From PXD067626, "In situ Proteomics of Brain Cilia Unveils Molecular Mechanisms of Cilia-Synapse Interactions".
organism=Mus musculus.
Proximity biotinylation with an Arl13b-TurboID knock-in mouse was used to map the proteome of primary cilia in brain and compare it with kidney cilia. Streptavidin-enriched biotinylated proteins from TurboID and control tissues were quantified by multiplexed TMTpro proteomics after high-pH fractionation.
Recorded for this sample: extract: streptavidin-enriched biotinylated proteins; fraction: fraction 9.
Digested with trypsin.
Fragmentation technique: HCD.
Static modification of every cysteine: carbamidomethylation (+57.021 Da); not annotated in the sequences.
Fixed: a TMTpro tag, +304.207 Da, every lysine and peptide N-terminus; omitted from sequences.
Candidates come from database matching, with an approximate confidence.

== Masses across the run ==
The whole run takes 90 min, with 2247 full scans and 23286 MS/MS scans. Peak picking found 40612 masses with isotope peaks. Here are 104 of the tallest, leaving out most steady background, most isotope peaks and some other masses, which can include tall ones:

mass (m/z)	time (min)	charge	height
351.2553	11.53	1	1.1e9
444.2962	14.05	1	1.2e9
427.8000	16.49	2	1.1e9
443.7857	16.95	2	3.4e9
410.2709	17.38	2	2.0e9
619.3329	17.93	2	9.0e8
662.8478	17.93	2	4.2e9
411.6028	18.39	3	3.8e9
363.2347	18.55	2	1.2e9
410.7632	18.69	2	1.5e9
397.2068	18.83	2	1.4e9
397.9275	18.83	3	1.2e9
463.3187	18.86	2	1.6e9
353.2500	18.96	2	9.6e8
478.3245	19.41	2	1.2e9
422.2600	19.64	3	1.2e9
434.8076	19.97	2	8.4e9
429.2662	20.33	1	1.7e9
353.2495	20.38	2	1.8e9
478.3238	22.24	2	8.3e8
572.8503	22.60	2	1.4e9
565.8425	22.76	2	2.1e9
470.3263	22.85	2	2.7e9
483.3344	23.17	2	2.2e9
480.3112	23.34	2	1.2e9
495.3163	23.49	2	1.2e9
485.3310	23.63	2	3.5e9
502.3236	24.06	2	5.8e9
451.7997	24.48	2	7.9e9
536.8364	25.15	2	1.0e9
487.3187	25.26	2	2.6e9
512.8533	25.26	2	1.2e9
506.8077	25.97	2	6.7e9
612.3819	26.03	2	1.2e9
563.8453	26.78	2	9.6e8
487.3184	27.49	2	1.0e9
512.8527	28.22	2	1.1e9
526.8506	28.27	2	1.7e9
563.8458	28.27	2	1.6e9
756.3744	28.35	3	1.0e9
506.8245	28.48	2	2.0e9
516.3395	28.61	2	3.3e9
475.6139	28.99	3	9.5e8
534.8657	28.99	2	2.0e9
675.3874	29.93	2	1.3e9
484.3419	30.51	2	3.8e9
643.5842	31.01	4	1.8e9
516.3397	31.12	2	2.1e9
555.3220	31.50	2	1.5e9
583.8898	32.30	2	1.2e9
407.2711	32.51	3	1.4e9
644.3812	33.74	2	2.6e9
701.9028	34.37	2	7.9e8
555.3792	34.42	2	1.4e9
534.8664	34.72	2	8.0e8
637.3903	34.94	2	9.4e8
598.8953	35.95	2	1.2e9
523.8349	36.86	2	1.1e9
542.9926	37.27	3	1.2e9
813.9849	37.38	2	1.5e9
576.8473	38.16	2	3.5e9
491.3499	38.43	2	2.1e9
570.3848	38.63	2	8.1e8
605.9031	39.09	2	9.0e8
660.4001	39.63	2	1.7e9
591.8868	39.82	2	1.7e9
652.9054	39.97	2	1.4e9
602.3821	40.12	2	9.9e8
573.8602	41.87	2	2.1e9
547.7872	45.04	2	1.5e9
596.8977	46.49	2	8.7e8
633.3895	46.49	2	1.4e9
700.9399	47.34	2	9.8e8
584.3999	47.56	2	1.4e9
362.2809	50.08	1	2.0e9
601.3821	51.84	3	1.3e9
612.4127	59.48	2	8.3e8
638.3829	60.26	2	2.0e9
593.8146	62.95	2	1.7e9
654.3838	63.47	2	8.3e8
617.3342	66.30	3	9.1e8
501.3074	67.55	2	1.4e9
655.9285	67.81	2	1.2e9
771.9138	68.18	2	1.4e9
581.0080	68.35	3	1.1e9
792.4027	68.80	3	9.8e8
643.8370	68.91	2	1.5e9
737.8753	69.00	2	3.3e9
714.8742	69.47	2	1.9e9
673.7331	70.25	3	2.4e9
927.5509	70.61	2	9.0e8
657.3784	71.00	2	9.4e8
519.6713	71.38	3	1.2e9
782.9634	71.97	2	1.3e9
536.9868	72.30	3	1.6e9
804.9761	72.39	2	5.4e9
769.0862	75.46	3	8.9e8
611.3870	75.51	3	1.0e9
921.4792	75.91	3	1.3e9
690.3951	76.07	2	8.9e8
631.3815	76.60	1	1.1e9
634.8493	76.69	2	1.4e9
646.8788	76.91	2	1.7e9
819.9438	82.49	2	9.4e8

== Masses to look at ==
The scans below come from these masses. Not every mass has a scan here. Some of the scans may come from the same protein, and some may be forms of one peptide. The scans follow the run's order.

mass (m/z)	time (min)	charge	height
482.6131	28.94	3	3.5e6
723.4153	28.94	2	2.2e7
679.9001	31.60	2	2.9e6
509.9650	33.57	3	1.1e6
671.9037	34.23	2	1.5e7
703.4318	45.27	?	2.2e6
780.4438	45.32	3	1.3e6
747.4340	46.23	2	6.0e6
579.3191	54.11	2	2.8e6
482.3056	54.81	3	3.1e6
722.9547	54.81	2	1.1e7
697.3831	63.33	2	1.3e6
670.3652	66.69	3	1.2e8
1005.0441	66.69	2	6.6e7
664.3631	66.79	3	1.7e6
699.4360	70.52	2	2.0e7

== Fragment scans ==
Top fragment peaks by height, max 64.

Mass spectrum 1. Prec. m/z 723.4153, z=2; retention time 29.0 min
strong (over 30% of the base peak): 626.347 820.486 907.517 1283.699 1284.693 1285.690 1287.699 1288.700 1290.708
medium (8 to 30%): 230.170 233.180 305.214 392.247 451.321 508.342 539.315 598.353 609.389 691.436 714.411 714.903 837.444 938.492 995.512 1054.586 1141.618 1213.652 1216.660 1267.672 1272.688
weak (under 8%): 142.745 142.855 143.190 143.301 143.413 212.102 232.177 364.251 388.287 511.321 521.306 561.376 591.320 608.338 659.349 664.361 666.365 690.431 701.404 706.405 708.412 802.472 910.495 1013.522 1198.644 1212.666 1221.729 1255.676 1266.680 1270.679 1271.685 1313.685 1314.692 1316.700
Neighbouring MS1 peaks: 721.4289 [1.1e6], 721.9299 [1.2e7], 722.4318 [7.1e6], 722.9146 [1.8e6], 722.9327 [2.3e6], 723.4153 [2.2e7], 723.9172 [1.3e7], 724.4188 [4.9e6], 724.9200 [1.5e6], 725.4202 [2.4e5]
Peak assignments:
- internal PN, 212.102
- whole tag, 305.214
- a1, 364.251
- b1, 392.247
- y1, 451.321
- y2, 508.342
- a2, 511.321
- b2-H2O, 521.306
- b2, 539.315
- a3, 598.353
- b3-H2O, 608.338
- y3, 609.389
- b3, 626.347
- y4-NH3, 706.405
- prec-H2O++, 714.411
- prec-NH3++, 714.903
- y5-H2O, 802.472
- y5, 820.486
- b5, 837.444
- y6, 907.517
- a6, 910.495
- b6, 938.492
- b7, 995.512
- y7, 1054.586
Top candidate: SFSPNTGK
P(correct): 99%
Source protein: Non-selective voltage-gated ion channel VDAC1 (Vdac1, Q60932)

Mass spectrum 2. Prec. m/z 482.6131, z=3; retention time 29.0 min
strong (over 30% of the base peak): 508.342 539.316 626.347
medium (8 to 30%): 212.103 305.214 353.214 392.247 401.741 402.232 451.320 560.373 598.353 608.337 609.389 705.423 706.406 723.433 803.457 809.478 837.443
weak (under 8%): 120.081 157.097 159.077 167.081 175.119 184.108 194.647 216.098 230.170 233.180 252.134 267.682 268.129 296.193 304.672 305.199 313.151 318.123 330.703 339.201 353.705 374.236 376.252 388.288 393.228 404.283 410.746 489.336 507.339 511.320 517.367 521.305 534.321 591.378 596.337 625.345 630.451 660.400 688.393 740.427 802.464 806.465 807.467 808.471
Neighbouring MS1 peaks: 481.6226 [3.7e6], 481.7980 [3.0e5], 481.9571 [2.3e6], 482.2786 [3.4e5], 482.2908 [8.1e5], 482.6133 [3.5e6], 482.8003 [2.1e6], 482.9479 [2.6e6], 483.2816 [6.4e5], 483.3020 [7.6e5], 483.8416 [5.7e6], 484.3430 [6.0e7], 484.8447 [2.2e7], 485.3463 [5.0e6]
Same neutral mass as scan 1, in a different charge state and at about the same time. The peaks in common include that scan's b1, b2, b3, b5, y1, y2 and y3.
Peak assignments:
- imm. F, 120.081
- internal TG, 159.077
- internal PN-CO, 184.108
- internal PN, 212.103
- internal NT, 216.098
- y3-H2O++, 296.193
- y3++, 305.199
- whole tag, 305.214
- internal PNT, 313.151
- y4-H2O++, 353.214
- y4-NH3++, 353.705
- b1, 392.247
- y5-H2O++, 401.741
- y5-NH3++, 402.232
- y5++, 410.746
- y1, 451.320
- y2, 508.342
- a2, 511.320
- b2-H2O, 521.305
- b2, 539.316
- y3-H2O, 591.378
- a3, 598.353
- b3-H2O, 608.337
- y3, 609.389
- b3, 626.347
- y4-H2O, 705.423
- y4-NH3, 706.406
- y4, 723.433
- y5-NH3, 803.457
- b5, 837.443
Top candidate: SFSPNTGK
P(correct): 99%
Source protein: Non-selective voltage-gated ion channel VDAC1 (Vdac1, Q60932)

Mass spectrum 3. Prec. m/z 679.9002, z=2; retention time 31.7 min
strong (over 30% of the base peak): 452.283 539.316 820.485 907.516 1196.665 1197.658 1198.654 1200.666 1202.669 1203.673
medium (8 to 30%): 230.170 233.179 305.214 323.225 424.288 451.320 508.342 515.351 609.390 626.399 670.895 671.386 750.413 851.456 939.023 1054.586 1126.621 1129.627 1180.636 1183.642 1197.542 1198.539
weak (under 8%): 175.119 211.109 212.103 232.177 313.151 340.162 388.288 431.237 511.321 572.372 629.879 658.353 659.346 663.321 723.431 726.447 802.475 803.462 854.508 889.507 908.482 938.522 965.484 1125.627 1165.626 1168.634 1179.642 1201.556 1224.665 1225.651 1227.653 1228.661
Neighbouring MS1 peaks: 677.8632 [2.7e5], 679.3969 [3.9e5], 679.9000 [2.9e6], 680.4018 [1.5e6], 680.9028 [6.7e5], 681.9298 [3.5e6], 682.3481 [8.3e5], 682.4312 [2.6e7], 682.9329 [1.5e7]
Compared with scan 1, the neutral mass is about 87.03 Da lighter. Shared peaks include scan 1's y1, y2, y3, y5 and y6. Moved by the same mass: scan 1's b2 to 452.283 (b1 here), b3 to 539.316 (b2 here), b5 to 750.413 (b4 here), b6 to 851.456 (b5 here), b7 to 908.482 (b6 here).
Peak assignments:
- whole tag, 305.214
- internal PNT, 313.151
- a1, 424.288
- y1, 451.320
- b1, 452.283
- y2, 508.342
- a2, 511.321
- b2, 539.316
- y3, 609.390
- prec-H2O++, 670.895
- prec-NH3++, 671.386
- y4, 723.431
- b4, 750.413
- y5-H2O, 802.475
- y5-NH3, 803.462
- y5, 820.485
- b5, 851.456
- y6-H2O, 889.507
- y6, 907.516
- b6, 908.482
Top candidate: FSPNTGK
P(correct): 99%
Source protein: Non-selective voltage-gated ion channel VDAC1 (Vdac1, Q60932) (or a close relative)

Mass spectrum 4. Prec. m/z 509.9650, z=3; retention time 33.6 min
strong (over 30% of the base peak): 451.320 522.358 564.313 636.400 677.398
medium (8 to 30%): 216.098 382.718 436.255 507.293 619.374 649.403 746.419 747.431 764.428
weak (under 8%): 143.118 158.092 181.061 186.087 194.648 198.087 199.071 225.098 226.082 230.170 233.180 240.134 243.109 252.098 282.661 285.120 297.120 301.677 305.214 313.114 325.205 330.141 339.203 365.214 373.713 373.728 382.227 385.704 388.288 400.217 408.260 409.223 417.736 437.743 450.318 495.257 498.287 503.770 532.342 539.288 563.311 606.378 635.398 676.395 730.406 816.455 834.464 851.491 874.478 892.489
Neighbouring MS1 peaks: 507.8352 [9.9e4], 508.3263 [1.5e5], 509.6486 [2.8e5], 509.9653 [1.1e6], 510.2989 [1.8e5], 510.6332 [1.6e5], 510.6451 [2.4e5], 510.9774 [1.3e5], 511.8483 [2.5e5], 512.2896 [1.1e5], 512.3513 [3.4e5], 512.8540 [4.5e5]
Peak assignments:
- internal NA-CO, 158.092
- internal NA, 186.087
- internal SQ-H2O, 198.087
- internal SQ, 216.098
- internal QN, 243.109
- whole tag, 305.214
- internal SQN, 330.141
- a1, 408.260
- y5-NH3++, 417.736
- b1, 436.255
- y1, 451.320
- b2, 507.293
- y2, 522.358
- b3, 564.313
- y3-NH3, 619.374
- y3, 636.400
- a4, 649.403
- b4, 677.398
- b5-H2O, 746.419
- y4-NH3, 747.431
- b5, 764.428
- y5-NH3, 834.464
- y5, 851.491
- b6-H2O, 874.478
- b6, 892.489
Top candidate: MAGISQNAK
P(correct): 99%
Source protein: Talin-2 (Tln2, Q71LX4)

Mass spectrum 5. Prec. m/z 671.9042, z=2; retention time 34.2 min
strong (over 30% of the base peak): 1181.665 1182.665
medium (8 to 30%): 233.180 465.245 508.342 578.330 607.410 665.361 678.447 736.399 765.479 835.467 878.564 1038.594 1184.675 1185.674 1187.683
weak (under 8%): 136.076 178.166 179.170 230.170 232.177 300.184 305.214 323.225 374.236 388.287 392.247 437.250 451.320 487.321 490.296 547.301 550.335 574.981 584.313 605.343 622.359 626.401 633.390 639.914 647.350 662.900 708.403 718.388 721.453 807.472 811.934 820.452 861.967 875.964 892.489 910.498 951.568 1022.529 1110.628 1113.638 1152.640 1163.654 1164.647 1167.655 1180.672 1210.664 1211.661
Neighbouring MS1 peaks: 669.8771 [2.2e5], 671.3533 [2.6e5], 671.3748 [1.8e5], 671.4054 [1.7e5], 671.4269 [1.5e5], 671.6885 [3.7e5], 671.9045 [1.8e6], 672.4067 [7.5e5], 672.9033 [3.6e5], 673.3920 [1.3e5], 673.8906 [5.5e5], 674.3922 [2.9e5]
Peak assignments:
- whole tag, 305.214
- y5-H2O++, 374.236
- b1, 392.247
- y1, 451.320
- y2, 508.342
- a2, 550.335
- b2, 578.330
- b3-H2O, 647.350
- prec-H2O++, 662.900
- b3, 665.361
- y4, 678.447
- y5, 765.479
- a5, 807.472
- b5, 835.467
- b6, 892.489
- y6, 951.568
Top candidate: SWSLGGK
P(correct): 95%
Source protein: Coiled-coil domain-containing protein 62 (Ccdc62, E9PVD1)

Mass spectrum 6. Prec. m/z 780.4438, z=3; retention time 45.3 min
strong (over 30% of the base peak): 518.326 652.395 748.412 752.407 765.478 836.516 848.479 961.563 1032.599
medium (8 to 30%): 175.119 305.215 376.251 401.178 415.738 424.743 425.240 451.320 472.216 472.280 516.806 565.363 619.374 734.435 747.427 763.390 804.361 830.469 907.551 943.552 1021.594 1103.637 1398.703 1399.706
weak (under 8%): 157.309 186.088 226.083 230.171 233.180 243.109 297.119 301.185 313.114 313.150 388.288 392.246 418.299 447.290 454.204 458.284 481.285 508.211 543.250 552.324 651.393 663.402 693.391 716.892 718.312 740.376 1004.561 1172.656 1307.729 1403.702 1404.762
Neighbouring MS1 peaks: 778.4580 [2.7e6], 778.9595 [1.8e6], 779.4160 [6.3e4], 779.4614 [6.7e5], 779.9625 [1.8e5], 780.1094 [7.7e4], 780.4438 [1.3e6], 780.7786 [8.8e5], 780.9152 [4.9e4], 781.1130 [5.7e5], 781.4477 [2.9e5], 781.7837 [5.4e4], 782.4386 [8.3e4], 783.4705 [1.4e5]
Peak assignments:
- internal NA, 186.088
- internal QN, 243.109
- whole tag, 305.215
- b1, 376.251
- internal ASQN, 401.178
- b2, 447.290
- y1, 451.320
- b3, 518.326
- y2, 565.363
- b4, 619.374
- y3, 652.395
- b5, 747.427
- y4, 765.478
- b6-H2O, 830.469
- y5, 836.516
- b6, 848.479
- y6, 907.551
- b7-H2O, 943.552
- b7, 961.563
- y7-NH3, 1004.561
- y7, 1021.594
- b8, 1032.599
- b9, 1103.637
- b10-H2O, 1172.656
- y10, 1307.729
Top candidate: AAATQTIAASQNAAISNK
P(correct): 99%
Source protein: Talin-2 (Tln2, Q71LX4)

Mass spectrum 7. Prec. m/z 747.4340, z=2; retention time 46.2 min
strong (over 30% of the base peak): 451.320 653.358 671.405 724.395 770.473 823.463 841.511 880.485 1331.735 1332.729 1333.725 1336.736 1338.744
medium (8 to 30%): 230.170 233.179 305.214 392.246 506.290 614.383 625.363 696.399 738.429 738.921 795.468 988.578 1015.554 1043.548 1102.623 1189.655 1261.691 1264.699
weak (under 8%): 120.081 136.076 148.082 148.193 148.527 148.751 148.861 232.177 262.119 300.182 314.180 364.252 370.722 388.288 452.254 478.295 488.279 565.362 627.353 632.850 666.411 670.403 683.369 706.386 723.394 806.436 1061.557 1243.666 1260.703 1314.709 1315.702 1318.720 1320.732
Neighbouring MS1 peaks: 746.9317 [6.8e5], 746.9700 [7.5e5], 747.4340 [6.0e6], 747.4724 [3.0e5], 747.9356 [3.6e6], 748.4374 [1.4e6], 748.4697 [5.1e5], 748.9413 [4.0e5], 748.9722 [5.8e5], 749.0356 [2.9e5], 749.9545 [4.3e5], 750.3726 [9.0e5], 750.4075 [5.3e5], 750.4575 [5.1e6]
Peak assignments:
- imm. F, 120.081
- imm. Y, 136.076
- internal NF, 262.119
- whole tag, 305.214
- a1, 364.252
- b1, 392.246
- y1, 451.320
- a2, 478.295
- b2-H2O, 488.279
- b2, 506.290
- y2, 614.383
- a3, 625.363
- b3, 653.358
- y3, 671.405
- a4, 696.399
- b4-H2O, 706.386
- b4, 724.395
- prec-H2O++, 738.429
- prec-NH3++, 738.921
- y4, 770.473
- a5, 795.468
- b5-NH3, 806.436
- b5, 823.463
- y5, 841.511
- b6, 880.485
- y6, 988.578
- a7, 1015.554
- b7, 1043.548
- y7, 1102.623
Top candidate: SNFAVGYK
P(correct): 99%
Source protein: Non-selective voltage-gated ion channel VDAC1 (Vdac1, Q60932)

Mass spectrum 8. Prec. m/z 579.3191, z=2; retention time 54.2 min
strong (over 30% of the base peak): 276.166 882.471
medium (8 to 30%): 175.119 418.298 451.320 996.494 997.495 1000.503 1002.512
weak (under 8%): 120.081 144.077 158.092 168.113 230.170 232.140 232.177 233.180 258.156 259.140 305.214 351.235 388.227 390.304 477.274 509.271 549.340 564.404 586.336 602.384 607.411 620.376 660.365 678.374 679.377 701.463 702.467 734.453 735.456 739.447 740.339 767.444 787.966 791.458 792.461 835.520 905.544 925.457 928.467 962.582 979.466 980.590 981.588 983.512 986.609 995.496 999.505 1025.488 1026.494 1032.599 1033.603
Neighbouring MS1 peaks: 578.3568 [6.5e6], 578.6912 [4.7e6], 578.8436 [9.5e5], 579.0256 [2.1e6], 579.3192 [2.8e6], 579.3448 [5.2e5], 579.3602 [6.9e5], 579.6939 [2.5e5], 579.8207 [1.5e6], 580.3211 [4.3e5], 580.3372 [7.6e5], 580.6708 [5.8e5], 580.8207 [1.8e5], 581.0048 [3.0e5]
Peak assignments:
- imm. F, 120.081
- y1-NH3, 158.092
- y1, 175.119
- y2-H2O, 258.156
- y2-NH3, 259.140
- y2, 276.166
- whole tag, 305.214
- a1, 390.304
- b1, 418.298
- b2, 549.340
- b3, 620.376
- a4, 739.447
- y6, 740.339
- b4, 767.444
- b5, 882.471
- b6, 983.512
Top candidate: LMAFDTR
P(correct): 98%
Source protein: Guanine nucleotide-binding protein subunit alpha-13 (Gna13, P27601)

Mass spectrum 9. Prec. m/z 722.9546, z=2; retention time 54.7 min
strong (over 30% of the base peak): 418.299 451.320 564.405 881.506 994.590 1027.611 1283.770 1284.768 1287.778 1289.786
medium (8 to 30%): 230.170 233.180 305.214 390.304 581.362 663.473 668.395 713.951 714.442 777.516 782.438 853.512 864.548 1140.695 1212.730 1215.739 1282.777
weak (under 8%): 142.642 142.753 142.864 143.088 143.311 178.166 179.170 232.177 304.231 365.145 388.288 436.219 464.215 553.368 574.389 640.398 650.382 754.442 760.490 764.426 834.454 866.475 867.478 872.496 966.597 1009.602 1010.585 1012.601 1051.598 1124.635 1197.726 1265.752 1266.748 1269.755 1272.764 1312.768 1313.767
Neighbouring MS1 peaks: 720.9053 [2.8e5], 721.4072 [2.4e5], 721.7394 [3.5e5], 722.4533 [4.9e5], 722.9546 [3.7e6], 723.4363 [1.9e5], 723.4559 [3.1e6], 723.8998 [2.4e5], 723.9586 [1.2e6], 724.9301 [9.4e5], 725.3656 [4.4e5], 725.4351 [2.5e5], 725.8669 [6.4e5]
Peak assignments:
- whole tag, 305.214
- internal YSN, 365.145
- a1, 390.304
- b1, 418.299
- y1, 451.320
- internal YSNV, 464.215
- a2, 553.368
- y2, 564.405
- b2, 581.362
- a3, 640.398
- b3-H2O, 650.382
- y3, 663.473
- b3, 668.395
- prec-H2O++, 713.951
- prec-NH3++, 714.442
- a4, 754.442
- y4-NH3, 760.490
- b4-H2O, 764.426
- y4, 777.516
- b4, 782.438
- a5, 853.512
- y5, 864.548
- b5, 881.506
- a6, 966.597
- b6, 994.590
- y6-H2O, 1009.602
- y6-NH3, 1010.585
- y6, 1027.611
Top candidate: IYSNVIK
P(correct): 99%
Source protein: Guanine nucleotide-binding protein subunit alpha-13 (Gna13, P27601)

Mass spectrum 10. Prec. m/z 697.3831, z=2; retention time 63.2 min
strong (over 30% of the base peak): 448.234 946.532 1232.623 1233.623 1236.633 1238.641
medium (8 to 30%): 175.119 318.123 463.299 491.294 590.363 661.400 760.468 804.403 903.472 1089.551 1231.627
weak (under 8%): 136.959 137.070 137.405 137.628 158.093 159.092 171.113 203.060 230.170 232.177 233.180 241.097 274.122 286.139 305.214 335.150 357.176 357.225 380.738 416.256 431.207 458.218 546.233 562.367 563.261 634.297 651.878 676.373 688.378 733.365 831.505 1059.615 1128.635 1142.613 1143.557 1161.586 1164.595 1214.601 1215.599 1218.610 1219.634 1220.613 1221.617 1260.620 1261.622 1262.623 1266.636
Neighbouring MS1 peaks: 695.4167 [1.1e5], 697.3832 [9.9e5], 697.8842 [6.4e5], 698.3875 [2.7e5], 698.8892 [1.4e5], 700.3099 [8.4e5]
Peak assignments:
- y1-NH3, 158.093
- imm. W, 159.092
- internal VA, 171.113
- y1, 175.119
- internal IC, 274.122
- internal VAD, 286.139
- whole tag, 305.214
- y2-NH3, 318.123
- y2, 335.150
- internal AVAD, 357.176
- y3-NH3, 431.207
- y3, 448.234
- a1, 463.299
- b1, 491.294
- y4-NH3, 546.233
- a2, 562.367
- y4, 563.261
- b2, 590.363
- y5, 634.297
- b3, 661.400
- prec-H2O++, 688.378
- y6, 733.365
- b4, 760.468
- y7, 804.403
- b5, 831.505
- y8, 903.472
- b6, 946.532
- b7, 1059.615
Top candidate: WVAVADICR
P(correct): 99%
Source protein: Ras-specific guanine nucleotide-releasing factor 1 (Rasgrf1, P27671) (or a close relative)

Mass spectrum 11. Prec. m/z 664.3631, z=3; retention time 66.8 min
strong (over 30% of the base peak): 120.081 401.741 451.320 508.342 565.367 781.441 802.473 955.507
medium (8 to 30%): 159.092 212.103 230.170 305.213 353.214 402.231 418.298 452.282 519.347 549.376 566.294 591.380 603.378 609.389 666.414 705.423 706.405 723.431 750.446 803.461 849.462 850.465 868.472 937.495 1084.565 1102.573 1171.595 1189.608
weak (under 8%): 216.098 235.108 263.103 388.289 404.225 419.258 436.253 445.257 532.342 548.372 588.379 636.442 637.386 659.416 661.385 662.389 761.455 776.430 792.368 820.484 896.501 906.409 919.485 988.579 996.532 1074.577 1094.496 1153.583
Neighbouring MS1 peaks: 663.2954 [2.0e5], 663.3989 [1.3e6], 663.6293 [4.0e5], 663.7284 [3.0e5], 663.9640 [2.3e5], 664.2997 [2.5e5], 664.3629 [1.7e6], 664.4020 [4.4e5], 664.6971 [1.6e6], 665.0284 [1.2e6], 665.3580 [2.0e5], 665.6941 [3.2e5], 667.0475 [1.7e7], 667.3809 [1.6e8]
Peak assignments: none made
Top candidate: unidentified

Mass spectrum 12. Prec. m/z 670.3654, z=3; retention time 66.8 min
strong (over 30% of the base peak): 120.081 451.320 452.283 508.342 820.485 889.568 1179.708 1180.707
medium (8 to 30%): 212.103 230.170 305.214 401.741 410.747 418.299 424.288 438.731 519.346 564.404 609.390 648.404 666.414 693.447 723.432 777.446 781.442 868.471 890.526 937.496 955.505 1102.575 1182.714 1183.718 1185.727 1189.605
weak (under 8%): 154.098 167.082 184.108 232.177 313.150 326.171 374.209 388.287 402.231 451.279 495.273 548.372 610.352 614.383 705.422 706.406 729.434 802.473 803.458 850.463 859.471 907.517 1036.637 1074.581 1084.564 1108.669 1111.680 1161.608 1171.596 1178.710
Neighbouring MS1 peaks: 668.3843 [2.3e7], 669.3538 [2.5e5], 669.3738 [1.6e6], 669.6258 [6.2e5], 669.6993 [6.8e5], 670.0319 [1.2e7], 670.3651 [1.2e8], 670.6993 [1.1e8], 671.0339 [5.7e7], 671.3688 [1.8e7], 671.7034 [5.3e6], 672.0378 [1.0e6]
Relative to scan 2, this peptide measures about 563.26 Da heavier. Recurring here: that scan's y1, y2, y3, y4 and y5++. Moved by the same mass: scan 2's b1 to 955.505 (b6 here), b2 to 1102.575 (b7 here), b3 to 1189.605 (b8 here).
Peak assignments:
- imm. F, 120.081
- internal PN-CO, 184.108
- internal PN, 212.103
- whole tag, 305.214
- internal PNT, 313.150
- y5-H2O++, 401.741
- y5-NH3++, 402.231
- y5++, 410.747
- b1, 418.299
- y1, 451.320
- y2, 508.342
- b2, 519.346
- y3, 609.390
- b3-H2O, 648.404
- b3, 666.414
- y4-H2O, 705.422
- y4-NH3, 706.406
- y4, 723.432
- b4, 781.442
- y5-H2O, 802.473
- y5-NH3, 803.458
- y5, 820.485
- b5-H2O, 850.463
- b5, 868.471
- y6, 907.517
- b6-H2O, 937.496
- b6, 955.505
- a7, 1074.581
- b7-H2O, 1084.564
- b7, 1102.575
- a8, 1161.608
- b8-H2O, 1171.596
- b8, 1189.605
Top candidate: LTFDSSFSPNTGK
P(correct): 99%
Source protein: Non-selective voltage-gated ion channel VDAC1 (Vdac1, Q60932)

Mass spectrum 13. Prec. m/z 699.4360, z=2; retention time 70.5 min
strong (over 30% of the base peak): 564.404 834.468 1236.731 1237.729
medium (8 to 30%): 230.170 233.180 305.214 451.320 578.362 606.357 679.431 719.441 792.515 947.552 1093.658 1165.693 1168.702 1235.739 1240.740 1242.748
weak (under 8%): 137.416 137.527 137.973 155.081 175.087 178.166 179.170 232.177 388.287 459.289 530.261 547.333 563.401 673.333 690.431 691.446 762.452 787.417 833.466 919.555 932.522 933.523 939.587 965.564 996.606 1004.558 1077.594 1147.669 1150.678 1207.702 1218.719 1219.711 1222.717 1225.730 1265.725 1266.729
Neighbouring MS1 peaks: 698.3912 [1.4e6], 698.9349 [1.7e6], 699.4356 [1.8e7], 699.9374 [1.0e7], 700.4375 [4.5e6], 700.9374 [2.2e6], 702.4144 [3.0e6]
Peak assignments:
- whole tag, 305.214
- y1, 451.320
- b2, 459.289
- y2, 564.404
- a3, 578.362
- b3, 606.357
- y3, 679.431
- prec-H2O++, 690.431
- a4, 691.446
- b4, 719.441
- y4, 792.515
- b5, 834.468
- a6, 919.555
- y5, 939.587
- b6, 947.552
- y6, 996.606
Top candidate: PGFLDLK
P(correct): 99%
Source protein: Talin-2 (Tln2, Q71LX4)

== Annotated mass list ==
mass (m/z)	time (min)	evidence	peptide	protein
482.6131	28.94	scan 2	SFSPNTGK	Vdac1
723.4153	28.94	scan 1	SFSPNTGK	Vdac1
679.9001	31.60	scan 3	FSPNTGK	Vdac1 (or a close relative)
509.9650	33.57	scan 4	MAGISQNAK	Tln2
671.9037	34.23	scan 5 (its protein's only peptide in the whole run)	SWSLGGK	Ccdc62 (rests on one peptide)
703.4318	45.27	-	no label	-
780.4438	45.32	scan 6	AAATQTIAASQNAAISNK	Tln2
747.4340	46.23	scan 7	SNFAVGYK	Vdac1
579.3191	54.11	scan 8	LMAFDTR	Gna13
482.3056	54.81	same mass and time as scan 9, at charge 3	IYSNVIK	Gna13
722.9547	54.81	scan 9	IYSNVIK	Gna13
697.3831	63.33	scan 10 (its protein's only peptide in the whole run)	WVAVADICR	Rasgrf1 (or a close relative) (rests on one peptide)
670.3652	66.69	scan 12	LTFDSSFSPNTGK	Vdac1
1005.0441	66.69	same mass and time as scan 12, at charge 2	LTFDSSFSPNTGK	Vdac1
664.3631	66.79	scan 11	no label	-
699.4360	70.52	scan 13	PGFLDLK	Tln2

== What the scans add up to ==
- Scans 1, 2, 3, 7 and 12: 4 peptides of Non-selective voltage-gated ion channel VDAC1 (Vdac1, Q60932). These scans cover residues 110-122 and 180-187 of its 296 residues. 1 of the peptides could also come from a close relative.
- Scans 4, 6 and 13: 3 peptides of Talin-2 (Tln2, Q71LX4). These scans cover residues 259-265, 930-947 and 1410-1418 of its 2375 residues.
- Scans 8 and 9: 2 peptides of Guanine nucleotide-binding protein subunit alpha-13 (Gna13, P27601). These scans cover residues 88-94 and 122-128 of its 377 residues.